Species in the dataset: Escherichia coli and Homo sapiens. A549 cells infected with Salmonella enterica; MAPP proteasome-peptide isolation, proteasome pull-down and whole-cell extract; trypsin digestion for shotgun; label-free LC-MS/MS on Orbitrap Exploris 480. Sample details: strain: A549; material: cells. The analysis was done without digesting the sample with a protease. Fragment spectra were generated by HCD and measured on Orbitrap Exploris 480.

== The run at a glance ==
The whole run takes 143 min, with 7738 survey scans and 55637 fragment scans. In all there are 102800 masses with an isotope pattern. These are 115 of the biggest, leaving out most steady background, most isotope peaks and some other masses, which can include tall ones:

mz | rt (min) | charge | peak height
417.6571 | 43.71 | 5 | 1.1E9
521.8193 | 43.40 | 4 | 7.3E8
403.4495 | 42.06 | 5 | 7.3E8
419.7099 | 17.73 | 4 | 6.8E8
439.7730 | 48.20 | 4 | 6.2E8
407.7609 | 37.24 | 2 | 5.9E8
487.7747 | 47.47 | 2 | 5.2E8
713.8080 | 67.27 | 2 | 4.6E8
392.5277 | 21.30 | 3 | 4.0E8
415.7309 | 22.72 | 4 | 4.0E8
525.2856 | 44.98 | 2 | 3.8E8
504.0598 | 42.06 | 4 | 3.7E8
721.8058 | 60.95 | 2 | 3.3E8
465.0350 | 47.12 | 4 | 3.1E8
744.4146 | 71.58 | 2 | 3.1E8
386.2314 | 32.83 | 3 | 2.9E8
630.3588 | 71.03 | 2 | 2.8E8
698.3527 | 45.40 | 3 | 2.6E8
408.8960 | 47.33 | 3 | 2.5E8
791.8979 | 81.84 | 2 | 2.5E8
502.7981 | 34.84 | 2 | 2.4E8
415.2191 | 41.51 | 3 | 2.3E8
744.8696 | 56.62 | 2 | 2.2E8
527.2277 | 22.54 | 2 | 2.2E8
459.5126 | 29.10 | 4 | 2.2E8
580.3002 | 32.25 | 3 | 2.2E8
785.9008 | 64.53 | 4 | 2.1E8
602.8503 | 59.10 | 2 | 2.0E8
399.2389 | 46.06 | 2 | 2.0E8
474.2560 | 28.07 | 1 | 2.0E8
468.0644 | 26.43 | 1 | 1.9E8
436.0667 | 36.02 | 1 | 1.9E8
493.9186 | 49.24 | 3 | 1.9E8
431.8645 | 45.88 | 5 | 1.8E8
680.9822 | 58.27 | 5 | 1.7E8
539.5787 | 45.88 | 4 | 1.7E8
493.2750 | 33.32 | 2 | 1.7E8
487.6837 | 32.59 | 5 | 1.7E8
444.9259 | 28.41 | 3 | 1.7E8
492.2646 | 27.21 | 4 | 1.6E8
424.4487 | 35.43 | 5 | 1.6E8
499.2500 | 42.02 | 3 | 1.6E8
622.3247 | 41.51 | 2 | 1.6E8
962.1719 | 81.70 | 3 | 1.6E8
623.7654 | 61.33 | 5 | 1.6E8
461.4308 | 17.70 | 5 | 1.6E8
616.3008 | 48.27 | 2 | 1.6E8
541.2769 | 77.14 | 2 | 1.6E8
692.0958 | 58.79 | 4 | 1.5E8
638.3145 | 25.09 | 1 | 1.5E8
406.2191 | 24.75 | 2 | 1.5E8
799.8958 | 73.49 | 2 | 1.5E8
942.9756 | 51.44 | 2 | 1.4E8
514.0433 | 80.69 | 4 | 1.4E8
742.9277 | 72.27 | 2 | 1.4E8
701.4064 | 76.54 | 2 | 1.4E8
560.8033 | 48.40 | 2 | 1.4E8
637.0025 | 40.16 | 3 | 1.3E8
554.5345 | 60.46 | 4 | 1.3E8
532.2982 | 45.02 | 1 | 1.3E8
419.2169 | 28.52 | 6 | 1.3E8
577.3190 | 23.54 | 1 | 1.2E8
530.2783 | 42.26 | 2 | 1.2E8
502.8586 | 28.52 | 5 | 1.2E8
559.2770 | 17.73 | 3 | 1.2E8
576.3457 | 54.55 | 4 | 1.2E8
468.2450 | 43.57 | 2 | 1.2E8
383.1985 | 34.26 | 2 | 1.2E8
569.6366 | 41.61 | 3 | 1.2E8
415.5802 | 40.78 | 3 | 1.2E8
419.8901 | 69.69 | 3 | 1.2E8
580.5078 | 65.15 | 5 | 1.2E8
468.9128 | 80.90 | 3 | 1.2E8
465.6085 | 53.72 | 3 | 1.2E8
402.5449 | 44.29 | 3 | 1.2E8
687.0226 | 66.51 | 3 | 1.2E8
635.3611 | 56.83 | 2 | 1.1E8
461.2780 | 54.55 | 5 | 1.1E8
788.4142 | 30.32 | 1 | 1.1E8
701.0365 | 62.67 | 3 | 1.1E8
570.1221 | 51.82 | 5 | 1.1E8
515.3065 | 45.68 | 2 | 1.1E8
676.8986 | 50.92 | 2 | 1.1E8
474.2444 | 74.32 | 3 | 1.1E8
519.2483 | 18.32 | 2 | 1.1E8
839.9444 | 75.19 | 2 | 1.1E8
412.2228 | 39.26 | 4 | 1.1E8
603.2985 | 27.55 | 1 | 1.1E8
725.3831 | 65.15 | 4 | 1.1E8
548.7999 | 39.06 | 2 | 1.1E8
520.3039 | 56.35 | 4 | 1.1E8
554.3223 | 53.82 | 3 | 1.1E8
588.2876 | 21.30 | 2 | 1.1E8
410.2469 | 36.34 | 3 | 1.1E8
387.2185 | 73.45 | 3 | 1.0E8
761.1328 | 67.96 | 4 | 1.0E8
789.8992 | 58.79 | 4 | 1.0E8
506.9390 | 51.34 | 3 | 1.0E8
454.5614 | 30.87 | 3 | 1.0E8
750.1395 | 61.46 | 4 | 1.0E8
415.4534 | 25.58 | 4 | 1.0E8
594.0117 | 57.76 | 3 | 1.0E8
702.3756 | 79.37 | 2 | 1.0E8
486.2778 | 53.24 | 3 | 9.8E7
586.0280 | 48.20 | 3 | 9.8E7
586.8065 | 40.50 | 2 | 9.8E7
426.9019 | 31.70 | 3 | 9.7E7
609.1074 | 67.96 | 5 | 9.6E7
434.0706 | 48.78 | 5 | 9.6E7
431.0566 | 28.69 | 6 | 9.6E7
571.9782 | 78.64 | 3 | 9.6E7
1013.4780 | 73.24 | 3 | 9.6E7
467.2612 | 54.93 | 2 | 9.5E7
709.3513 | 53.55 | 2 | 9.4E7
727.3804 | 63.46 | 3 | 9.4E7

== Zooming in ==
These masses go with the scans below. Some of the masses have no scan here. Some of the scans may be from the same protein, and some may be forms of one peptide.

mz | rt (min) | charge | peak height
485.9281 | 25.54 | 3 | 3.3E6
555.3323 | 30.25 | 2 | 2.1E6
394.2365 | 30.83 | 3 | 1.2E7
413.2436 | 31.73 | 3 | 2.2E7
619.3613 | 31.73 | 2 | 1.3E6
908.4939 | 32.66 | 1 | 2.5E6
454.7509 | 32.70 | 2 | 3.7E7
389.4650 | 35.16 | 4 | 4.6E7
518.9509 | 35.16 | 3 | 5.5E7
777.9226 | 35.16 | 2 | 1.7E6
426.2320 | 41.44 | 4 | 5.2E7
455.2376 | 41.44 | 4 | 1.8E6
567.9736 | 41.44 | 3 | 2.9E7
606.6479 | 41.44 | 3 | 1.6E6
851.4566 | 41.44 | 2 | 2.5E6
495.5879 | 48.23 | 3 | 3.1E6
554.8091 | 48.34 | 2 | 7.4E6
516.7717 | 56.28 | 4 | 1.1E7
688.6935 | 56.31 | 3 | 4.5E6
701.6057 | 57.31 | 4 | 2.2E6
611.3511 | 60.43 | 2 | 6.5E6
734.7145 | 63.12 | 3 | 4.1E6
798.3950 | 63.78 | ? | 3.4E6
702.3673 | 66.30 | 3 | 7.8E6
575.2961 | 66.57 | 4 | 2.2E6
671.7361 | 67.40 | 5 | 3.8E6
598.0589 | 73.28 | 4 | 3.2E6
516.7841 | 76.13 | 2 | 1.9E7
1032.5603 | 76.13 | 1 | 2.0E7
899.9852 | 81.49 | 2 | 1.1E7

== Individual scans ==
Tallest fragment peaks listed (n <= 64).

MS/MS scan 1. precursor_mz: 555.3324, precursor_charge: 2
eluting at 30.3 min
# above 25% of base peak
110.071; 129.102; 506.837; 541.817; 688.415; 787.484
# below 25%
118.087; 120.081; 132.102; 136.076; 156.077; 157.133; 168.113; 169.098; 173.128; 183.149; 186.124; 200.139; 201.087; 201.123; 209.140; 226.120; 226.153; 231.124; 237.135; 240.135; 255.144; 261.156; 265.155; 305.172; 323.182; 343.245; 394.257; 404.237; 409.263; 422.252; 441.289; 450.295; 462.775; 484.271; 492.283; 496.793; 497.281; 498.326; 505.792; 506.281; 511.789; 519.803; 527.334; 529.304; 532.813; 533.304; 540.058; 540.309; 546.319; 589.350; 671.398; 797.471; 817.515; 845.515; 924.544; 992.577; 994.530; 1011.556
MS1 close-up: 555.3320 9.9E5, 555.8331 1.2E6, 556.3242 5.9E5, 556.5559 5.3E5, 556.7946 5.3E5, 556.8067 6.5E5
First choice: GKHVPRAVFV 0.99
Source protein: Tubulin alpha-1B chain (TUBA1B, P68363) (or a close relative)
Peaks accounted for:
y1+ +V: 118.087
y2+ +F: 265.155
y6+: 688.415
y7+ +V: 787.484
y8+ +H: 924.544
y8++: 462.775
b2+ +GK: 186.124
b3+ +H: 323.182
b4+ +V: 422.252
b8+: 845.515
b9+ +F: 992.577
b9++: 496.793
b2-H2O+: 168.113
b2-NH3+: 169.098
b3-H2O+: 305.172
b4-H2O+: 404.237
a4+: 394.257
a8+: 817.515
immonium H: 110.071
immonium F: 120.081

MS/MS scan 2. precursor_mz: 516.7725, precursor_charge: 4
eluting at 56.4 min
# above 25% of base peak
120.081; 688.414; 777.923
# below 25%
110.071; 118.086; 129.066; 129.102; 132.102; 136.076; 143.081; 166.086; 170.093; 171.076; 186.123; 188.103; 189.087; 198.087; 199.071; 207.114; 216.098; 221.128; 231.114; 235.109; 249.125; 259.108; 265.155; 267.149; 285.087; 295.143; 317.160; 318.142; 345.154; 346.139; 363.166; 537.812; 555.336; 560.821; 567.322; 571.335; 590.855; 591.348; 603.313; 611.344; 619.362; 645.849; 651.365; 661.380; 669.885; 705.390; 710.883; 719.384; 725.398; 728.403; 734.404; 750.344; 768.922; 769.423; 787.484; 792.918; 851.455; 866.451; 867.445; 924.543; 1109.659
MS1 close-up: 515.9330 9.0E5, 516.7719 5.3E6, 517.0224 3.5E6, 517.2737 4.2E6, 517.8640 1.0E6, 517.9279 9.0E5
Against scan 1, the neutral mass is about 954.41 Da heavier. The peaks in common include scan 1's y1+, y2+, y6+, y7+ and y8+.
First choice: NTFFSETGAGKHVPRAVFV 0.99
Source protein: Tubulin alpha-1B chain (TUBA1B, P68363) (or a close relative)
Peaks accounted for:
y1+ +V: 118.086
y2+ +F: 265.155
y6+: 688.414
y7+ +V: 787.484
y8+ +H: 924.543
y10+ +GK: 1109.659
y10++: 555.336
y11++ +A: 590.855
y12++ +G: 619.362
y13++ +T: 669.885
y14++ +E: 734.404
y15++ +S: 777.923
y16++ +F: 851.455
b2+ +NT: 216.098
b3+ +F: 363.166
y14-H2O++: 725.398
y15-H2O++: 768.922
b2-H2O+: 198.087
b2-NH3+: 199.071
b3-H2O+: 345.154
b3-NH3+: 346.139
a2+: 188.103
internal-GA: 129.066
internal-GK: 186.123
internal-FS-CO: 207.114
internal-TF-CO: 221.128
internal-TF-H2O: 231.114
internal-FS: 235.109
internal-TF: 249.125
internal-FF-CO: 267.149
internal-FF: 295.143
internal-PRAVF: 571.335
immonium H: 110.071
immonium F: 120.081
y15-H2O++ M+1: 769.423

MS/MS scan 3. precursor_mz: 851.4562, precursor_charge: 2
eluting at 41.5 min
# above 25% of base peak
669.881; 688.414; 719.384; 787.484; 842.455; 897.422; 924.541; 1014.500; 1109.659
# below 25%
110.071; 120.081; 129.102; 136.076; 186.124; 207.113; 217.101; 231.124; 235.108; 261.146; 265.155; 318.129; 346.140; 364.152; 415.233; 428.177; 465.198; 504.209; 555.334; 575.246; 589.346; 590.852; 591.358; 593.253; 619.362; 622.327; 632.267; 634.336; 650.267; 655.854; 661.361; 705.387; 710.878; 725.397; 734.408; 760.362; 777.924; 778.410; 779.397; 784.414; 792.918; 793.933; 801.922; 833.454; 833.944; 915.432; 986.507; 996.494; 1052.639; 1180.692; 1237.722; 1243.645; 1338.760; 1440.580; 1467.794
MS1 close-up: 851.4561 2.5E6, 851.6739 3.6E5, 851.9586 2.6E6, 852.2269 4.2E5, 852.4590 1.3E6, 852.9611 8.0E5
Against scan 2, the neutral mass is about 362.16 Da lighter. The peaks in common include scan 2's y8+, y10+, y10++, y11++, y12++, y13++, y14++ and y15++.
First choice: FSETGAGKHVPRAVFV 0.99
Source protein: Tubulin alpha-1B chain (TUBA1B, P68363) (or a close relative)
Peaks accounted for:
y2+ +FV: 265.155
y5+ +RAV: 591.358
y6+ +P: 688.414
y7+ +V: 787.484
y8+ +H: 924.541
y9+ +K: 1052.639
y10+ +G: 1109.659
y10++: 555.334
y11+ +A: 1180.692
y11++: 590.852
y12+ +G: 1237.722
y12++: 619.362
y13+ +T: 1338.760
y13++: 669.881
y14++ +E: 734.408
y15++ +S: 777.924
b2+ +FS: 235.108
b3+ +E: 364.152
b4+ +T: 465.198
b6+ +GA: 593.253
b9+ +GKH: 915.432
b10+ +V: 1014.500
b12++ +PR: 634.336
b14++ +AV: 719.384
b15++ +F: 792.918
y14-H2O++: 725.397
b3-H2O+: 346.140
b5-H2O+: 504.209
b6-H2O+: 575.246
b7-H2O+: 632.267
b8-H2O+: 760.362
b9-H2O+: 897.422
b10-H2O+: 996.494
a2+: 207.113
a10+: 986.507
prec-H2O++: 842.455
internal-GK: 186.124
internal-SET: 318.129
immonium H: 110.071
immonium F: 120.081

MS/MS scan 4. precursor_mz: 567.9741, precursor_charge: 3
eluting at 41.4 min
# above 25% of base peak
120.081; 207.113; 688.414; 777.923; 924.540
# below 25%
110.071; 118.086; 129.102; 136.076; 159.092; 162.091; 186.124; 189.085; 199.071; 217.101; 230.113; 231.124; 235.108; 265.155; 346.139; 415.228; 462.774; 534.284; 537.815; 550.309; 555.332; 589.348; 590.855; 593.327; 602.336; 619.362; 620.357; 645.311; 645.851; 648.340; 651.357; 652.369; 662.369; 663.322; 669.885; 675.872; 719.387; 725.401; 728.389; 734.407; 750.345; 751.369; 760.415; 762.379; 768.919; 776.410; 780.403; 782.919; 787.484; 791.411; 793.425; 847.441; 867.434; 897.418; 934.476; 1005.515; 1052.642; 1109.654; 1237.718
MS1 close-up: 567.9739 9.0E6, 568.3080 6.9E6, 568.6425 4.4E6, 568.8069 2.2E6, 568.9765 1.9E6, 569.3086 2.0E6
The same neutral mass as scan 3, in a different charge state and at about the same time. Recurring here: scan 3's y10+, y10++, y11++, y12+, y12++, y13++, y14++ and y15++.
First choice: FSETGAGKHVPRAVFV 0.99
Source protein: Tubulin alpha-1B chain (TUBA1B, P68363) (or a close relative)
Peaks accounted for:
y1+ +V: 118.086
y2+ +F: 265.155
y6+: 688.414
y7+ +V: 787.484
y8+ +H: 924.540
y8++: 462.774
y9+ +K: 1052.642
y10+ +G: 1109.654
y10++: 555.332
y11++ +A: 590.855
y12+ +G: 1237.718
y12++: 619.362
y13++ +T: 669.885
y14++ +E: 734.407
y15++ +S: 777.923
b2+ +FS: 235.108
b14++: 719.387
y14-H2O++: 725.401
y15-H2O++: 768.919
b3-H2O+: 346.139
b9-H2O+: 897.418
a2+: 207.113
internal-GK: 186.124
internal-TGA: 230.113
immonium H: 110.071
immonium F: 120.081

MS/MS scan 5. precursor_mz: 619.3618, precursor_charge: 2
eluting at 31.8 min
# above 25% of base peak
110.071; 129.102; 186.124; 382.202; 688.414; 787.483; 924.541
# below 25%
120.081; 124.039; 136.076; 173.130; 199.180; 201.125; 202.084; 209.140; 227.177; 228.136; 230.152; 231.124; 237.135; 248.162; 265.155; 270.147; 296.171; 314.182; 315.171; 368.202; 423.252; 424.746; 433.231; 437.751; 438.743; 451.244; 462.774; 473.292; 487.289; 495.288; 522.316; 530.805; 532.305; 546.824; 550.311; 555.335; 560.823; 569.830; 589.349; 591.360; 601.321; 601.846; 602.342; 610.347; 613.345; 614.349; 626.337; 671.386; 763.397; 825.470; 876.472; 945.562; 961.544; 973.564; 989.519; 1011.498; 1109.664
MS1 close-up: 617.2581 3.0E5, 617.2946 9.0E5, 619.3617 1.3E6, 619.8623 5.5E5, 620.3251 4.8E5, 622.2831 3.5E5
Against scan 1, the neutral mass is about 128.06 Da heavier. The peaks in common include scan 1's y2+, y6+, y7+, y8+ and y8++. Moved by the same mass, divided by the ion's charge: that scan's b2+ to 314.182 (b4+ here), b3+ to 451.244 (b5+ here), b4+ to 550.311 (b6+ here), b8+ to 973.564 (b10+ here), b9++ to 560.823 (b11++ here).
First choice: GAGKHVPRAVFV 0.99
Source protein: Tubulin alpha-1B chain (TUBA1B, P68363) (or a close relative)
Peaks accounted for:
y2+ +FV: 265.155
y5+ +RAV: 591.360
y6+ +P: 688.414
y7+ +V: 787.483
y8+ +H: 924.541
y8++: 462.774
y10+ +GK: 1109.664
y10++: 555.335
b4+: 314.182
b5+ +H: 451.244
b6+ +V: 550.311
b9++ +PRA: 437.751
b10+ +V: 973.564
b10++: 487.289
b11++ +F: 560.823
y6-NH3+: 671.386
y10-NH3++: 546.824
b4-H2O+: 296.171
b5-H2O+: 433.231
b6-H2O+: 532.305
a6+: 522.316
internal-GK: 186.124
internal-HV-CO: 209.140
internal-HV: 237.135
immonium H: 110.071
immonium F: 120.081

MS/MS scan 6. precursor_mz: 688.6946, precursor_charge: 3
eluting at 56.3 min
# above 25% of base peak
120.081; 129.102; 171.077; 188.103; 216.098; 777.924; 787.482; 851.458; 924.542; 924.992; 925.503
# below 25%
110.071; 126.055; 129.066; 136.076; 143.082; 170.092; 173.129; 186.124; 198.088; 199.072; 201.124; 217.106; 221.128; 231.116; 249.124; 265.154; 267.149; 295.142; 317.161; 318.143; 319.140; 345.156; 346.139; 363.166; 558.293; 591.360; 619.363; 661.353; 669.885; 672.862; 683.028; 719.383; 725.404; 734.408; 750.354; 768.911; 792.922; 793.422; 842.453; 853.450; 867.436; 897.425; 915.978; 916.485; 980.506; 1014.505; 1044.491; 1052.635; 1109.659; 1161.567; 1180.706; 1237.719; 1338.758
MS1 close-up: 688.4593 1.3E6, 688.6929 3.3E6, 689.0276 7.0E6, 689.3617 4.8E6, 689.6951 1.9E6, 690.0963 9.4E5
The same neutral mass as scan 2, at another charge and at about the same time. The peaks in common include that scan's y7+, y8+, y10+, y12++, y13++, y14++, y15++ and y16++.
First choice: NTFFSETGAGKHVPRAVFV 0.99
Source protein: Tubulin alpha-1B chain (TUBA1B, P68363) (or a close relative)
Peaks accounted for:
y2+ +FV: 265.154
y5+ +RAV: 591.360
y7+ +VP: 787.482
y8+ +H: 924.542
y9+ +K: 1052.635
y10+ +G: 1109.659
y11+ +A: 1180.706
y12+ +G: 1237.719
y12++: 619.363
y13+ +T: 1338.758
y13++: 669.885
y14++ +E: 734.408
y15++ +S: 777.924
y16++ +F: 851.458
y17++ +F: 924.992
b2+ +NT: 216.098
b3+ +F: 363.166
y14-H2O++: 725.404
y15-H2O++: 768.911
y16-H2O++: 842.453
y17-NH3++: 916.485
b2-H2O+: 198.088
b2-NH3+: 199.072
b3-H2O+: 345.156
b3-NH3+: 346.139
a2+: 188.103
internal-GA: 129.066
internal-GK: 186.124
internal-TF-CO: 221.128
internal-TF: 249.124
internal-FF-CO: 267.149
internal-FF: 295.142
immonium H: 110.071
immonium F: 120.081
y17++ M+1: 925.503

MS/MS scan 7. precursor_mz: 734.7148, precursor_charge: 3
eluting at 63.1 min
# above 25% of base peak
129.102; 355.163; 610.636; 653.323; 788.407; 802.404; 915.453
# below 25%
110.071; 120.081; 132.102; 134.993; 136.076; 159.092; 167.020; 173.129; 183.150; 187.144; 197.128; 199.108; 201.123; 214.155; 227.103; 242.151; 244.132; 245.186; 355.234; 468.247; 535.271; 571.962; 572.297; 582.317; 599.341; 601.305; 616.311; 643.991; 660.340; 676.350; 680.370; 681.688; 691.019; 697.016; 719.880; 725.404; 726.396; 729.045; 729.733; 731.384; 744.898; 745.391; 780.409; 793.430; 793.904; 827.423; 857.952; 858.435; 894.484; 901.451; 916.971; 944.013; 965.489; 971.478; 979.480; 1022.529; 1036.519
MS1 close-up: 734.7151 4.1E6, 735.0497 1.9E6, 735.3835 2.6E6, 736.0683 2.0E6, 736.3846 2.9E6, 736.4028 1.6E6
First choice: DEVRTGTYRQLFHPEQLI 0.90
Source protein: Tubulin alpha-1B chain (TUBA1B, P68363) (or a close relative)
Peaks accounted for:
y1+ +I: 132.102
y2+ +L: 245.186
y5+ +PEQ: 599.341
b11++: 660.340
b13++ +FH: 802.404
b15++ +PE: 915.453
b16++ +Q: 979.480
y3-H2O+: 355.234
y5-NH3+: 582.317
prec-NH3+++: 729.045
internal-PEQ: 355.163
internal-PEQL: 468.247
immonium H: 110.071
immonium F: 120.081
immonium Y: 136.076

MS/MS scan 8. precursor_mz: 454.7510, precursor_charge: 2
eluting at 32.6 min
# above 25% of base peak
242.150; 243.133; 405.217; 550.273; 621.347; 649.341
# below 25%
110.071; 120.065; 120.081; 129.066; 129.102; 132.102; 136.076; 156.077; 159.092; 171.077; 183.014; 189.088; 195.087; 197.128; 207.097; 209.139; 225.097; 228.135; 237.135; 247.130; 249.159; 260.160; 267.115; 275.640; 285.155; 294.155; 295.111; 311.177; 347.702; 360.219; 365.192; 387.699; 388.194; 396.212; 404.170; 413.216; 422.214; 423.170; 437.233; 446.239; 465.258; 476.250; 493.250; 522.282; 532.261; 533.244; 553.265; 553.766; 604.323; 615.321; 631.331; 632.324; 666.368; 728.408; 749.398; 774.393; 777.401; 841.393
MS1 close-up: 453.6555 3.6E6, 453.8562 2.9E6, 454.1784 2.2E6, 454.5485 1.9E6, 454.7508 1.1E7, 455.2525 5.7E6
First choice: HVGQAGVQI 0.99
Source protein: Tubulin alpha-1B chain (TUBA1B, P68363) (or a close relative)
Peaks accounted for:
y1+ +I: 132.102
y2+ +Q: 260.160
b2+ +HV: 237.135
b3+ +G: 294.155
b4+ +Q: 422.214
b5+ +A: 493.250
b5++: 247.130
b6+ +G: 550.273
b6++: 275.640
b7+ +V: 649.341
b8+ +Q: 777.401
y2-H2O+: 242.150
y2-NH3+: 243.133
b6-H2O+: 532.261
b6-NH3+: 533.244
b7-H2O+: 631.331
a2+: 209.139
a5+: 465.258
a6+: 522.282
a7+: 621.347
prec-NH3++: 446.239
internal-AG: 129.066
internal-VQ: 228.135
internal-VGQ: 285.155
immonium H: 110.071

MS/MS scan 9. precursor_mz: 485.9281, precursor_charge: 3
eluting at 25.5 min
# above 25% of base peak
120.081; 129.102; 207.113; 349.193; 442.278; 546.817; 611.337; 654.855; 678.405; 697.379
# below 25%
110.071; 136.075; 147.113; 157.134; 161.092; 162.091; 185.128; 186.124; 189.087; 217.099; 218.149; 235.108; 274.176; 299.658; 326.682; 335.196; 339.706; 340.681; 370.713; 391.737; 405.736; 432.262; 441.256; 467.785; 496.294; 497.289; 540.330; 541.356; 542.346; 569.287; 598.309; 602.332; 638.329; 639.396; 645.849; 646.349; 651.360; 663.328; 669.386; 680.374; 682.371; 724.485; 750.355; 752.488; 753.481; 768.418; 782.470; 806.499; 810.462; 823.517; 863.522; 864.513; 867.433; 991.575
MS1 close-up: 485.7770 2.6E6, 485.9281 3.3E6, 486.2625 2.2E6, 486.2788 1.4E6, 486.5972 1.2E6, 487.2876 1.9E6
Relative to scan 3, this peptide measures about 246.14 Da lighter. Recurring here: scan 3's b2+. Shifted by that mass, divided by the ion's charge: scan 3's y6+ to 442.278 (y4+ here), y8+ to 678.405 (y6+ here), y9+ to 806.499 (y7+ here), y10+ to 863.522 (y8+ here), y10++ to 432.262 (y8++ here).
First choice: FSETGAGKHVPRAV 0.99
Source protein: Tubulin alpha-1B chain (TUBA1B, P68363) (or a close relative)
Peaks accounted for:
y4+: 442.278
y6+ +HV: 678.405
y6++: 339.706
y7+ +K: 806.499
y8+ +G: 863.522
y8++: 432.262
y9++ +A: 467.785
y10+ +G: 991.575
y10++: 496.294
y11++ +T: 546.817
y12++ +E: 611.337
y13++ +S: 654.855
b2+ +FS: 235.108
y12-H2O++: 602.332
y13-H2O++: 645.849
y13-NH3++: 646.349
b2-H2O+: 217.099
a2+: 207.113
internal-GK: 186.124
immonium H: 110.071
immonium F: 120.081

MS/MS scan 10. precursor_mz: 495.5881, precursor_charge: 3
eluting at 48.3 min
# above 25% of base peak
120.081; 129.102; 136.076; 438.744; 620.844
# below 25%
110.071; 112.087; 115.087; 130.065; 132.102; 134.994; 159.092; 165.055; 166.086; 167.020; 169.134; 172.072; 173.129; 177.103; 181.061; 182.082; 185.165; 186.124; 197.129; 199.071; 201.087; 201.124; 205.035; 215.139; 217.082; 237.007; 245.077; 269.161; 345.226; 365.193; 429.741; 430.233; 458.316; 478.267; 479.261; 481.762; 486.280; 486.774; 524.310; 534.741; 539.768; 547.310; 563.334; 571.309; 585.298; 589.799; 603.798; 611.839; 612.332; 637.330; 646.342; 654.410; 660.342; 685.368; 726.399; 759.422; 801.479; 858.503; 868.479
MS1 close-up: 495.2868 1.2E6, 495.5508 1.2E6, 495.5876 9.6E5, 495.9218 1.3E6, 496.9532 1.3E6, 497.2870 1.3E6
First choice: DEVRTGTYRQLF 0.99
Source protein: Tubulin alpha-1B chain (TUBA1B, P68363) (or a close relative)
Peaks accounted for:
y1+ +F: 166.086
y4+ +RQL: 563.334
y5+ +Y: 726.399
y9++: 571.309
y10++ +V: 620.844
y11++ +E: 685.368
b2+ +DE: 245.077
b9++: 539.768
b10++ +Q: 603.798
b11++ +L: 660.342
y10-H2O++: 611.839
y10-NH3++: 612.332
a2+: 217.082
immonium R-NH3: 112.087
immonium F: 120.081
immonium Y: 136.076

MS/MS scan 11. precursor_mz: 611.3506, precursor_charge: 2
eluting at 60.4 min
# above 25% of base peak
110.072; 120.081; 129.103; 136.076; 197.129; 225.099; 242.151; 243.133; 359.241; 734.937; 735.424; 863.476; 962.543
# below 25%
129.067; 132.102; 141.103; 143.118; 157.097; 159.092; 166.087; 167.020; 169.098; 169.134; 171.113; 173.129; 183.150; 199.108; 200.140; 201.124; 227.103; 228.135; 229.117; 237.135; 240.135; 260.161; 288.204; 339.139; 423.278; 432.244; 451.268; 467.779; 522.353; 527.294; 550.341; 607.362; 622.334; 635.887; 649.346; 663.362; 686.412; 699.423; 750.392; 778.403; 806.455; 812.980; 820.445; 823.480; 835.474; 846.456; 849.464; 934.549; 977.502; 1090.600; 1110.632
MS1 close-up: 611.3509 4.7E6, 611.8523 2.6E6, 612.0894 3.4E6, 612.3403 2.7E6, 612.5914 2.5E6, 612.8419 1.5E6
Against scan 8, the neutral mass is about 313.20 Da heavier. Recurring here: that scan's y1+ and y2+. Shifted by that mass: that scan's b2+ to 550.341 (b5+ here), b3+ to 607.362 (b6+ here), b4+ to 735.424 (b7+ here), b5+ to 806.455 (b8+ here), b6+ to 863.476 (b9+ here).
First choice: ISIHVGQAGVQI 0.99
Source protein: Tubulin alpha-1B chain (TUBA1B, P68363) (or a close relative)
Peaks accounted for:
y1+ +I: 132.102
y2+ +Q: 260.161
b2+ +IS: 201.124
b4+ +IH: 451.268
b5+ +V: 550.341
b6+ +G: 607.362
b7+ +Q: 735.424
b8+ +A: 806.455
b9+ +G: 863.476
b9++: 432.244
b10+ +V: 962.543
b11+ +Q: 1090.600
y2-H2O+: 242.151
y2-NH3+: 243.133
b9-NH3+: 846.456
a2+: 173.129
a10+: 934.549
internal-AGV: 228.135
immonium H: 110.072

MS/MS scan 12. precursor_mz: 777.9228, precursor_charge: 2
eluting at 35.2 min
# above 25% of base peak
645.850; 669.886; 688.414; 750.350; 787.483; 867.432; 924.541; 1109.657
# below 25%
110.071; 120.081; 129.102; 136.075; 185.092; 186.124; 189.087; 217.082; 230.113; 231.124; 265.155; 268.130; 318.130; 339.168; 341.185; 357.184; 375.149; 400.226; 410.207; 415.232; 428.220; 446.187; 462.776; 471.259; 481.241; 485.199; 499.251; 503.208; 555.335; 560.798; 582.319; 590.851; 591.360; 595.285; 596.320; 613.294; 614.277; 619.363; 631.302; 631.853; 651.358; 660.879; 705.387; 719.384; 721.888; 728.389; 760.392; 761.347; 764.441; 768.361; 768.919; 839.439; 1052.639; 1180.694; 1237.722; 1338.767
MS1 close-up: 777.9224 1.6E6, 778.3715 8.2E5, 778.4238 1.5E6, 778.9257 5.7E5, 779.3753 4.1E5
Relative to scan 3, this peptide measures about 147.07 Da lighter. The peaks in common include that scan's y10+, y10++, y11+, y11++, y12+, y12++, y13+ and y13++. Shifted by that mass: that scan's b3+ to 217.082 (b2+ here), b4+ to 318.130 (b3+ here), b6+ to 446.187 (b5+ here), b9+ to 768.361 (b8+ here), b10+ to 867.432 (b9+ here).
First choice: SETGAGKHVPRAVFV 0.99
Source protein: Tubulin alpha-1B chain (TUBA1B, P68363) (or a close relative)
Peaks accounted for:
y2+ +FV: 265.155
y5+ +RAV: 591.360
y6+ +P: 688.414
y7+ +V: 787.483
y8+ +H: 924.541
y8++: 462.776
y9+ +K: 1052.639
y10+ +G: 1109.657
y10++: 555.335
y11+ +A: 1180.694
y11++: 590.851
y12+ +G: 1237.722
y12++: 619.363
y13+ +T: 1338.767
y13++: 669.886
b2+ +SE: 217.082
b3+ +T: 318.130
b4+ +G: 375.149
b5+ +A: 446.187
b6+ +G: 503.208
b7+ +K: 631.302
b8+ +H: 768.361
b9+ +V: 867.432
b11++ +PR: 560.798
b12++ +A: 596.320
b13++ +V: 645.850
b14++ +F: 719.384
y13-H2O++: 660.879
b6-H2O+: 485.199
b7-H2O+: 613.294
b7-NH3+: 614.277
b8-H2O+: 750.350
a2+: 189.087
a9+: 839.439
prec-H2O++: 768.919
internal-GK: 186.124
internal-TGA: 230.113
immonium H: 110.071
immonium F: 120.081

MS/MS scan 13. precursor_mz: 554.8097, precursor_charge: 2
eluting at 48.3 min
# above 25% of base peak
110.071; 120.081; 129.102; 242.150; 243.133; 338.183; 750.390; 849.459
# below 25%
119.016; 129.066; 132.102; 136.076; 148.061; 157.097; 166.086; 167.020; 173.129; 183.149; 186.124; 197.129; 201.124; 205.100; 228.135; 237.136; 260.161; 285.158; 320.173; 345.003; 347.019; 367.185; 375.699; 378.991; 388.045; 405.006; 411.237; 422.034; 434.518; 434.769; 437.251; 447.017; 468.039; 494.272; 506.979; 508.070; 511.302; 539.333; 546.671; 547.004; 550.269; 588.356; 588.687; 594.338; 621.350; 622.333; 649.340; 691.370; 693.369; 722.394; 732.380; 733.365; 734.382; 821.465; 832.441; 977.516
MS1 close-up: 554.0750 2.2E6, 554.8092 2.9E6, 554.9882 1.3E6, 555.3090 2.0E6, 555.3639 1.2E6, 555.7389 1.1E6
Against scan 11, the neutral mass is about 113.08 Da lighter. The peaks in common include scan 11's y1+ and y2+. Moved by the same mass: scan 11's b4+ to 338.183 (b3+ here), b5+ to 437.251 (b4+ here), b6+ to 494.272 (b5+ here), b7+ to 622.333 (b6+ here), b8+ to 693.369 (b7+ here).
First choice: SIHVGQAGVQI 0.99
Source protein: Tubulin alpha-1B chain (TUBA1B, P68363) (or a close relative)
Peaks accounted for:
y1+ +I: 132.102
y2+ +Q: 260.161
b2+ +SI: 201.124
b3+ +H: 338.183
b4+ +V: 437.251
b5+ +G: 494.272
b6+ +Q: 622.333
b7+ +A: 693.369
b8+ +G: 750.390
b8++: 375.699
b9+ +V: 849.459
b10+ +Q: 977.516
y2-H2O+: 242.150
y2-NH3+: 243.133
b3-H2O+: 320.173
b8-H2O+: 732.380
b8-NH3+: 733.365
b8-NH3++: 367.185
a2+: 173.129
a6+: 594.338
a8+: 722.394
a9+: 821.465
internal-AG: 129.066
internal-VG-CO: 129.102
internal-VG: 157.097
internal-VQ: 228.135
internal-HV: 237.136
internal-VGQ: 285.158
immonium H: 110.071

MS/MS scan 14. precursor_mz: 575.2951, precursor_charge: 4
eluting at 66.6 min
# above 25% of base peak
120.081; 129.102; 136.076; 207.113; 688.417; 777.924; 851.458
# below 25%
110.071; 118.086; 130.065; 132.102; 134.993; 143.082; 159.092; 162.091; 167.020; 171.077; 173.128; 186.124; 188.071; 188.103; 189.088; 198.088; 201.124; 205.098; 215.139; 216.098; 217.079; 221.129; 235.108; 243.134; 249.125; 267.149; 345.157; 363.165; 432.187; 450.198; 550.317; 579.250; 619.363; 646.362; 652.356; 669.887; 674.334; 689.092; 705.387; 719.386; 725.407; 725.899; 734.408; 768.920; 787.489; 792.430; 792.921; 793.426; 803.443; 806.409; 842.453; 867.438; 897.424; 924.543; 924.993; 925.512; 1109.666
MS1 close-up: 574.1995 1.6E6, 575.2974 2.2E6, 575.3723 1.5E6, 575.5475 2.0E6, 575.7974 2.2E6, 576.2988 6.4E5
Relative to scan 6, the neutral mass is about 234.09 Da heavier. Shared peaks include scan 6's y8+, y10+, y12++, y13++, y14++, y15++, y16++ and y17++. Shifted by that mass: that scan's b2+ to 450.198 (b4+ here).
First choice: SFNTFFSETGAGKHVPRAVFV 0.99
Source protein: Tubulin alpha-1B chain (TUBA1B, P68363) (or a close relative)
Peaks accounted for:
y1+ +V: 118.086
y6+: 688.417
y7+ +V: 787.489
y8+ +H: 924.543
y10+ +GK: 1109.666
y12++ +GA: 619.363
y13++ +T: 669.887
y14++ +E: 734.408
y15++ +S: 777.924
y16++ +F: 851.458
y17++ +F: 924.993
b2+ +SF: 235.108
b4+ +NT: 450.198
y14-H2O++: 725.407
y14-NH3++: 725.899
y15-H2O++: 768.920
y16-H2O++: 842.453
b4-H2O+: 432.187
a2+: 207.113
internal-GK: 186.124
internal-NT-CO: 188.103
internal-NT-H2O: 198.088
internal-NT: 216.098
internal-TF-CO: 221.129
internal-TF: 249.125
internal-FNT-H2O: 345.157
internal-FNT: 363.165
immonium H: 110.071
immonium F: 120.081

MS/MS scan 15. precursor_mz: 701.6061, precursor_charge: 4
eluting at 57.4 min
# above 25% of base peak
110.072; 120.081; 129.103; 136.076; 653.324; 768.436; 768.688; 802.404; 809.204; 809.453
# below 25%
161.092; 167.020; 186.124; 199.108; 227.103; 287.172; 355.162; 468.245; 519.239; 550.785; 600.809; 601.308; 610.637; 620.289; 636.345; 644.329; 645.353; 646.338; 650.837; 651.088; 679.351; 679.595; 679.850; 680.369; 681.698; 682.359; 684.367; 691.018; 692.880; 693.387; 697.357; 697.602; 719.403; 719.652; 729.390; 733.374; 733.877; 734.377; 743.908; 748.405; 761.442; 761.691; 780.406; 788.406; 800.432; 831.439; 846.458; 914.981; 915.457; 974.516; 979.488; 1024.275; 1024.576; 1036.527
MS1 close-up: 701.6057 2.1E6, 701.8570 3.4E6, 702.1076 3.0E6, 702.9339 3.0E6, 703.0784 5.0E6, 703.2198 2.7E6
Compared with scan 7, the neutral mass is about 601.27 Da heavier. Recurring here: that scan's b13++, b15++ and b16++. Moved by the same mass: that scan's y1+ to 733.374 (y7+ here), y2+ to 846.458 (y8+ here).
First choice: DEVRTGTYRQLFHPEQLITGKEDA 0.90
Source protein: Tubulin alpha-1B chain (TUBA1B, P68363) (or a close relative)
Peaks accounted for:
y5+: 519.239
y6+ +T: 620.289
y7+ +I: 733.374
y8+ +L: 846.458
y9+ +Q: 974.516
y11++ +PE: 600.809
y17+++: 682.359
b12++: 733.877
b13++ +H: 802.404
b15++ +PE: 915.457
b15+++: 610.637
b16++ +Q: 979.488
b16+++: 653.324
b17+++ +L: 691.018
prec-NH3++++: 697.357
internal-TGK: 287.172
internal-PEQ: 355.162
internal-PEQL: 468.245
immonium H: 110.072
immonium F: 120.081
immonium Y: 136.076
y11++ M+1: 601.308
prec-NH3++++ M+1: 697.602
b12++ M+1: 734.377

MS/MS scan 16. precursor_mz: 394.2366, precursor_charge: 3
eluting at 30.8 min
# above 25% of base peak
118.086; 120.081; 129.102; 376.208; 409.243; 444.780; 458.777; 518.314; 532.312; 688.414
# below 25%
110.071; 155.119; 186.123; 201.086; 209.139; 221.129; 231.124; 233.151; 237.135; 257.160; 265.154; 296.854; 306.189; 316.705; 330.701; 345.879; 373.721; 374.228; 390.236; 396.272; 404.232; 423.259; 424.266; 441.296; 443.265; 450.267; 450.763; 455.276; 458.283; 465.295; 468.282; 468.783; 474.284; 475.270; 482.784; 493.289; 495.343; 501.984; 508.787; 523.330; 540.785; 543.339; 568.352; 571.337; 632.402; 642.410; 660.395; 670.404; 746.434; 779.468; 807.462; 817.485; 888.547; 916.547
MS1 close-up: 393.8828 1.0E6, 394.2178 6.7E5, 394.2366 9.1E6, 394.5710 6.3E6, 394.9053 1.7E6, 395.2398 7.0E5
Compared with scan 5, the neutral mass is about 57.02 Da lighter. Shared peaks include scan 5's y2+ and y6+. Shifted by that mass, divided by the ion's charge: scan 5's b4+ to 257.160 (b3+ here), b6+ to 493.289 (b5+ here), b9++ to 409.243 (b8++ here), b10+ to 916.547 (b9+ here), b10++ to 458.777 (b9++ here).
First choice: AGKHVPRAVFV 0.99
Source protein: Tubulin alpha-1B chain (TUBA1B, P68363) (or a close relative)
Peaks accounted for:
y1+ +V: 118.086
y2+ +F: 265.154
y6+: 688.414
b3+ +AGK: 257.160
b5+ +HV: 493.289
b7++ +PR: 373.721
b8+ +A: 817.485
b8++: 409.243
b9+ +V: 916.547
b9++: 458.777
b10++ +F: 532.312
y9-NH3++: 518.314
b3-H2O++: 120.081
b4-H2O+: 376.208
b9-NH3++: 450.267
a5+: 465.295
a9+: 888.547
internal-GK: 186.123
internal-HV-CO: 209.139
internal-HV: 237.135
internal-VPRA: 424.266
internal-RAVF: 474.284
internal-PRAVF: 571.337
immonium H: 110.071

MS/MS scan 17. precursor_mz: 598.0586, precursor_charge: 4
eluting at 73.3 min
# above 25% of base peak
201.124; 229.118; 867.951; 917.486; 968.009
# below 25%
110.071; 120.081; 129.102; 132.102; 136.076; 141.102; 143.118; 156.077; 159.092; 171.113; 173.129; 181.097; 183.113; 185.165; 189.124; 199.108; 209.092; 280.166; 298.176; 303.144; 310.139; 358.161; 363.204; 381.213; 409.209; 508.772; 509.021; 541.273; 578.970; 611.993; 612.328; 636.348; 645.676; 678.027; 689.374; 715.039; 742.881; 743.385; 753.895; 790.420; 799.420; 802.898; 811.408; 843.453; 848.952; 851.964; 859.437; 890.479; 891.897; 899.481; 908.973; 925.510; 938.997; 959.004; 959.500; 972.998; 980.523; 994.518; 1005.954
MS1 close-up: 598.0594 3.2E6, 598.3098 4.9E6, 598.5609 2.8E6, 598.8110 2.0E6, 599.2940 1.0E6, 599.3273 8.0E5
First choice: DLEPTVIDEVRTGTYRQLFH 0.99
Source protein: Tubulin alpha-1B chain (TUBA1B, P68363) (or a close relative)
Peaks accounted for:
y1+ +H: 156.077
y2+ +F: 303.144
y11++: 689.374
y12++ +E: 753.895
y13++ +D: 811.408
y13+++: 541.273
y14++ +I: 867.951
y14+++: 578.970
y15++ +V: 917.486
y15+++: 611.993
y16++ +T: 968.009
y16+++: 645.676
y17+++ +P: 678.027
y17++++: 508.772
b2+ +DL: 229.118
b3+ +E: 358.161
y13-NH3++: 802.898
y14-NH3++: 859.437
y15-NH3++: 908.973
y16-H2O++: 959.004
y16-NH3++: 959.500
a2+: 201.124
internal-PT-CO: 171.113
internal-PT-H2O: 181.097
internal-PT: 199.108
internal-PTV-H2O: 280.166
internal-PTV: 298.176
immonium H: 110.071
immonium F: 120.081
immonium Y: 136.076
y17++++ M+1: 509.021
y15+++ M+1: 612.328

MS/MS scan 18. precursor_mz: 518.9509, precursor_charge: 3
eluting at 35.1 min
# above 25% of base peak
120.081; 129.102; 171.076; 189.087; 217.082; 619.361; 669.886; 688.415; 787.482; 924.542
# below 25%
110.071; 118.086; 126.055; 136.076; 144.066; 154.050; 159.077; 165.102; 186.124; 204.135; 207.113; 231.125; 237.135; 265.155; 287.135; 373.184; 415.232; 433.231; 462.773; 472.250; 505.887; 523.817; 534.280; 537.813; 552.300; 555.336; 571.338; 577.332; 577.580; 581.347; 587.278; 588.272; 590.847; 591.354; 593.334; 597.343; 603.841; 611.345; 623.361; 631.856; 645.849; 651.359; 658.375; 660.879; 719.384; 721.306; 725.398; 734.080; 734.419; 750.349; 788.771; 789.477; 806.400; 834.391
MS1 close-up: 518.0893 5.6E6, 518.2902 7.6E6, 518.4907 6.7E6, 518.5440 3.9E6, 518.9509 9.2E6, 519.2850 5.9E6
Same neutral mass as scan 12, in a different charge state and at about the same time. Shared peaks include that scan's y6+, y7+, y8+, y8++, y10++, y11++, y12++ and y13++.
First choice: SETGAGKHVPRAVFV 0.99
Source protein: Tubulin alpha-1B chain (TUBA1B, P68363) (or a close relative)
Peaks accounted for:
y1+ +V: 118.086
y2+ +F: 265.155
y6+: 688.415
y7+ +V: 787.482
y8+ +H: 924.542
y8++: 462.773
y10++ +GK: 555.336
y11++ +A: 590.847
y12++ +G: 619.361
y13++ +T: 669.886
b2+ +SE: 217.082
b13++: 645.849
b14++ +F: 719.384
y13-H2O++: 660.879
y14-H2O++: 725.398
b8-H2O+: 750.349
a2+: 189.087
internal-TG: 159.077
internal-GK: 186.124
internal-HV: 237.135
internal-TGAG: 287.135
internal-PRAVF: 571.338
immonium H: 110.071
immonium F: 120.081
y11++ M+1: 591.354

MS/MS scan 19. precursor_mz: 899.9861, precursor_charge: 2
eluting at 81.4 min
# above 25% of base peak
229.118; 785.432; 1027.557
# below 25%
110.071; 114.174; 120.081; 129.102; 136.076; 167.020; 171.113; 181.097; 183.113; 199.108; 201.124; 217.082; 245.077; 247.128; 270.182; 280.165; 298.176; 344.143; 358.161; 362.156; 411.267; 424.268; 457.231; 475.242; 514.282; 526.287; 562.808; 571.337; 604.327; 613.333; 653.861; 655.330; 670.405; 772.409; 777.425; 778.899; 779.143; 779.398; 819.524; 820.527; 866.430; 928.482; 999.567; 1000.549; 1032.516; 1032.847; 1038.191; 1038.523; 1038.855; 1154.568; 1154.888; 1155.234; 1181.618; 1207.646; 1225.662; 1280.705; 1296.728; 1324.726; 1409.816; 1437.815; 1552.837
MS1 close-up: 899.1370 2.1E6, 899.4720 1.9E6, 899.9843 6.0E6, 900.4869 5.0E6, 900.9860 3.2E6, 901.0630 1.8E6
First choice: PRAVFVDLEPTVIDEV 0.99
Source protein: Tubulin alpha-1B chain (TUBA1B, P68363) (or a close relative)
Peaks accounted for:
y2+ +EV: 247.128
y3+ +D: 362.156
y4+ +I: 475.242
y7+ +PTV: 772.409
b4+: 424.268
b5+ +F: 571.337
b6+ +V: 670.405
b7+ +D: 785.432
b9+ +LE: 1027.557
b9++: 514.282
b10++ +P: 562.808
b11+ +T: 1225.662
b11++: 613.333
b12+ +V: 1324.726
b13+ +I: 1437.815
b14+ +D: 1552.837
y2-H2O+: 229.118
y3-H2O+: 344.143
y4-H2O+: 457.231
b11-H2O+: 1207.646
b11-H2O++: 604.327
b12-H2O++: 653.861
a9+: 999.567
a12+: 1296.728
a13+: 1409.816
internal-AV: 171.113
internal-PT-H2O: 181.097
internal-TV-H2O: 183.113
internal-PT: 199.108
internal-TV: 201.124
internal-DE-CO: 217.082
internal-DE: 245.077
internal-PTV-H2O: 280.165
internal-PTV: 298.176
internal-DLE: 358.161
internal-PTVID: 526.287
internal-PTVIDE: 655.330
immonium F: 120.081

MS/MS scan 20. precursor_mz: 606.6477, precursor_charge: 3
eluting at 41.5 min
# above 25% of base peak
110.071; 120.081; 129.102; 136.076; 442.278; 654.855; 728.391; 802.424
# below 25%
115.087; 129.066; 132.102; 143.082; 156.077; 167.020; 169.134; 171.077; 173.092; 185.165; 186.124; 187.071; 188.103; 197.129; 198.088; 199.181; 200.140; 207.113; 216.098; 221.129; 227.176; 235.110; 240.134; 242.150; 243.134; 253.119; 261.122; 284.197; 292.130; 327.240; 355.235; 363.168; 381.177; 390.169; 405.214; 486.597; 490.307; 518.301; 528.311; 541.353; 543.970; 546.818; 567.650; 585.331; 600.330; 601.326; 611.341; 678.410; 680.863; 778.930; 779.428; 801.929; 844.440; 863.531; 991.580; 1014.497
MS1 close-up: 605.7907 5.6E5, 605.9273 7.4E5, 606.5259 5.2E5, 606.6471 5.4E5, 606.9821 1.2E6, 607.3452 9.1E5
Against scan 2, the neutral mass is about 246.14 Da lighter. Shared peaks include that scan's b2+ and b3+. Shifted by that mass, divided by the ion's charge: scan 2's y6+ to 442.278 (y4+ here), y7+ to 541.353 (y5+ here), y8+ to 678.410 (y6+ here), y10+ to 863.531 (y8+ here), y13++ to 546.818 (y11++ here).
First choice: NTFFSETGAGKHVPRAV 0.99
Source protein: Tubulin alpha-1B chain (TUBA1B, P68363) (or a close relative)
Peaks accounted for:
y4+: 442.278
y5+ +V: 541.353
y6+ +H: 678.410
y8+ +GK: 863.531
y10+ +GA: 991.580
y11++ +T: 546.818
y12++ +E: 611.341
y13++ +S: 654.855
y14++ +F: 728.391
y15++ +F: 801.929
b2+ +NT: 216.098
b3+ +F: 363.168
b2-H2O+: 198.088
a2+: 188.103
immonium H: 110.071
immonium F: 120.081
y15++ M+1: 802.424

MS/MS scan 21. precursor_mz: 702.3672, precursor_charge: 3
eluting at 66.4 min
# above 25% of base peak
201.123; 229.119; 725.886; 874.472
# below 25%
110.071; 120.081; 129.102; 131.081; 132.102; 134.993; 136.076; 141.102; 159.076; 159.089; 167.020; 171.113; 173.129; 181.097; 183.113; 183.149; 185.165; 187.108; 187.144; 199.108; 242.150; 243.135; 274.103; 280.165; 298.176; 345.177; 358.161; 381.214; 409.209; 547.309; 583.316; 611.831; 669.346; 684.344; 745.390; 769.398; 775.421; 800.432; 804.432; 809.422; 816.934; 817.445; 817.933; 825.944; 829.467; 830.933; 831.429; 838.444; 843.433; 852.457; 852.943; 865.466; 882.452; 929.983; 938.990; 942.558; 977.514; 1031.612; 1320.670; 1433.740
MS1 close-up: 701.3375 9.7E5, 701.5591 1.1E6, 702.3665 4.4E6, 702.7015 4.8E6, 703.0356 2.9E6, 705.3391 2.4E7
Against scan 17, the neutral mass is about 284.13 Da lighter. Recurring here: scan 17's b2+ and b3+. Shifted by that mass, divided by the ion's charge: scan 17's y11++ to 547.309 (y9++ here), y12++ to 611.831 (y10++ here), y13++ to 669.346 (y11++ here), y14++ to 725.886 (y12++ here), y15++ to 775.421 (y13++ here).
First choice: DLEPTVIDEVRTGTYRQL 0.99
Source protein: Tubulin alpha-1B chain (TUBA1B, P68363) (or a close relative)
Peaks accounted for:
y1+ +L: 132.102
y7+: 838.444
y9++ +VR: 547.309
y10++ +E: 611.831
y11++ +D: 669.346
y12++ +I: 725.886
y13++ +V: 775.421
y14++ +T: 825.944
y15++ +P: 874.472
y15+++: 583.316
y16++ +E: 938.990
b2+ +DL: 229.119
b3+ +E: 358.161
y2-H2O+: 242.150
y2-NH3+: 243.135
y8-NH3+: 977.514
y12-NH3+: 1433.740
y14-H2O++: 816.934
y15-H2O++: 865.466
y16-H2O++: 929.983
a2+: 201.123
internal-TG-CO: 131.081
internal-TG: 159.076
internal-PT-CO: 171.113
internal-PT-H2O: 181.097
internal-PT: 199.108
internal-PTV-H2O: 280.165
internal-PTV: 298.176
immonium Y: 136.076

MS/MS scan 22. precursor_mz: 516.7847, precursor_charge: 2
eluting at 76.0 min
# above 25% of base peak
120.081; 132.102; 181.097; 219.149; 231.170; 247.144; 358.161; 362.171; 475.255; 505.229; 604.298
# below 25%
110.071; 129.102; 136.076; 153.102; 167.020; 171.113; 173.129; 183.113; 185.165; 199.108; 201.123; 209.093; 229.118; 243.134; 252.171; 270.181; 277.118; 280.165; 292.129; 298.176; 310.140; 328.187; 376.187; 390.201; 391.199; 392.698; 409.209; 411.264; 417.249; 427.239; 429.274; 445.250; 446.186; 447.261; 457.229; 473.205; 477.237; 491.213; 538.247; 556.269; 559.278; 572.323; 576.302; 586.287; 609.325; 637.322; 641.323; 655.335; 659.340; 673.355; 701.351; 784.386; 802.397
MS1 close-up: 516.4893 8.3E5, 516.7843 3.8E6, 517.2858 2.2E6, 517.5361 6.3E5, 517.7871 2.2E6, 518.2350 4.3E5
First choice: FVDLEPTVI 0.99
Source protein: Tubulin alpha-1B chain (TUBA1B, P68363) (or a close relative)
Peaks accounted for:
y1+ +I: 132.102
y2+ +V: 231.170
y4+ +PT: 429.274
b2+ +FV: 247.144
b3+ +D: 362.171
b4+ +L: 475.255
b5+ +E: 604.298
b6+ +P: 701.351
b7+ +T: 802.397
y4-H2O+: 411.264
b5-H2O+: 586.287
b7-H2O+: 784.386
a2+: 219.149
a4+: 447.261
a5+: 576.302
a6+: 673.355
internal-PT-CO: 171.113
internal-TV-CO: 173.129
internal-PT-H2O: 181.097
internal-TV-H2O: 183.113
internal-PT: 199.108
internal-TV: 201.123
internal-DL: 229.118
internal-LE: 243.134
internal-PTV-H2O: 280.165
internal-PTV: 298.176
internal-VDL: 328.187
internal-DLE: 358.161
internal-VDLE: 457.229
immonium F: 120.081

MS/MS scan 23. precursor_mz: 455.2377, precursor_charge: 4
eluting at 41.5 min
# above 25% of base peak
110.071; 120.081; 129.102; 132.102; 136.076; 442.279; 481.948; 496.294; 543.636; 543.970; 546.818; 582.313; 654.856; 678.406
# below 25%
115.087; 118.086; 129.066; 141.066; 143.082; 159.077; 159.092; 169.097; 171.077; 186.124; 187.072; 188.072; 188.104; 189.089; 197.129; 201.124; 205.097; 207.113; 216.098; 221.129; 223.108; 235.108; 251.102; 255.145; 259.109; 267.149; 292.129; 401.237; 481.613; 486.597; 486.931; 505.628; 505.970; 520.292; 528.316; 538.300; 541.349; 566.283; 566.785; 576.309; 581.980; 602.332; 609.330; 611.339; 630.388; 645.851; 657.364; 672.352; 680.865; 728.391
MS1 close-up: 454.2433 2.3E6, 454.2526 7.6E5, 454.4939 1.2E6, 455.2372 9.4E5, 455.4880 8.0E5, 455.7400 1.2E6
The same neutral mass as scan 20, in a different charge state and at about the same time. The peaks in common include scan 20's b2+, y4+, y5+, y6+, y11++, y12++, y13++ and y14++.
First choice: NTFFSETGAGKHVPRAV 0.99
Source protein: Tubulin alpha-1B chain (TUBA1B, P68363) (or a close relative)
Peaks accounted for:
y1+ +V: 118.086
y4+ +PRA: 442.279
y5+ +V: 541.349
y6+ +H: 678.406
y10++: 496.294
y11++ +T: 546.818
y12++ +E: 611.339
y13++ +S: 654.856
y14++ +F: 728.391
b2+ +NT: 216.098
y11-NH3++: 538.300
y12-H2O++: 602.332
y13-H2O++: 645.851
a2+: 188.104
immonium H: 110.071
immonium F: 120.081

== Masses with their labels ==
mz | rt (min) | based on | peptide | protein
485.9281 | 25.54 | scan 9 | FSETGAGKHVPRAV | TUBA1B (or a close relative)
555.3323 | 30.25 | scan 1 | GKHVPRAVFV | TUBA1B (or a close relative)
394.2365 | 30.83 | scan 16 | AGKHVPRAVFV | TUBA1B (or a close relative)
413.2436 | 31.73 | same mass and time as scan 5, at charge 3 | GAGKHVPRAVFV | TUBA1B (or a close relative)
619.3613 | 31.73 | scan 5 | GAGKHVPRAVFV | TUBA1B (or a close relative)
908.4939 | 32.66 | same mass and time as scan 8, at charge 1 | HVGQAGVQI | TUBA1B (or a close relative)
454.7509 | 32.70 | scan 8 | HVGQAGVQI | TUBA1B (or a close relative)
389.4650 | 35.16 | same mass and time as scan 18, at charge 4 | SETGAGKHVPRAVFV | TUBA1B (or a close relative)
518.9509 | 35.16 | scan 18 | SETGAGKHVPRAVFV | TUBA1B (or a close relative)
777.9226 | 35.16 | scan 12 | SETGAGKHVPRAVFV | TUBA1B (or a close relative)
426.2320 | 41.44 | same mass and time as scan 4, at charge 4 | FSETGAGKHVPRAVFV | TUBA1B (or a close relative)
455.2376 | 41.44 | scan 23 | NTFFSETGAGKHVPRAV | TUBA1B (or a close relative)
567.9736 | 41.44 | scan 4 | FSETGAGKHVPRAVFV | TUBA1B (or a close relative)
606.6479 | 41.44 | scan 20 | NTFFSETGAGKHVPRAV | TUBA1B (or a close relative)
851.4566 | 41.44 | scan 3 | FSETGAGKHVPRAVFV | TUBA1B (or a close relative)
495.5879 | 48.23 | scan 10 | DEVRTGTYRQLF | TUBA1B (or a close relative)
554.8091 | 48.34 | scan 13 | SIHVGQAGVQI | TUBA1B (or a close relative)
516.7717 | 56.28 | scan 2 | NTFFSETGAGKHVPRAVFV | TUBA1B (or a close relative)
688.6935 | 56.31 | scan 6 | NTFFSETGAGKHVPRAVFV | TUBA1B (or a close relative)
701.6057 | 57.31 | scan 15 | DEVRTGTYRQLFHPEQLITGKEDA | TUBA1B (or a close relative)
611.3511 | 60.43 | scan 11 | ISIHVGQAGVQI | TUBA1B (or a close relative)
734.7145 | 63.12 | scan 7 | DEVRTGTYRQLFHPEQLI | TUBA1B (or a close relative)
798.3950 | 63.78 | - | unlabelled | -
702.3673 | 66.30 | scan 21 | DLEPTVIDEVRTGTYRQL | TUBA1B (or a close relative)
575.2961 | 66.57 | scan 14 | SFNTFFSETGAGKHVPRAVFV | TUBA1B (or a close relative)
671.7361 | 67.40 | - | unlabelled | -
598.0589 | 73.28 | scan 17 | DLEPTVIDEVRTGTYRQLFH | TUBA1B (or a close relative)
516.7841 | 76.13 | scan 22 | FVDLEPTVI | TUBA1B (or a close relative)
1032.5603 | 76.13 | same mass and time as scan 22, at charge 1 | FVDLEPTVI | TUBA1B (or a close relative)
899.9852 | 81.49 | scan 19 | PRAVFVDLEPTVIDEV | TUBA1B (or a close relative)

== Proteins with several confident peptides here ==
- Scans 1, 2, 3, 4, 5, 6, 7, 8, 9, 10, 11, 12, 13, 14, 15, 16, 17, 18, 19, 20, 21, 22 and 23: 19 peptides of Tubulin alpha-1B chain (TUBA1B, P68363). These scans cover residues 5-16 and 48-99 of its 451 residues. Each could also come from a close relative.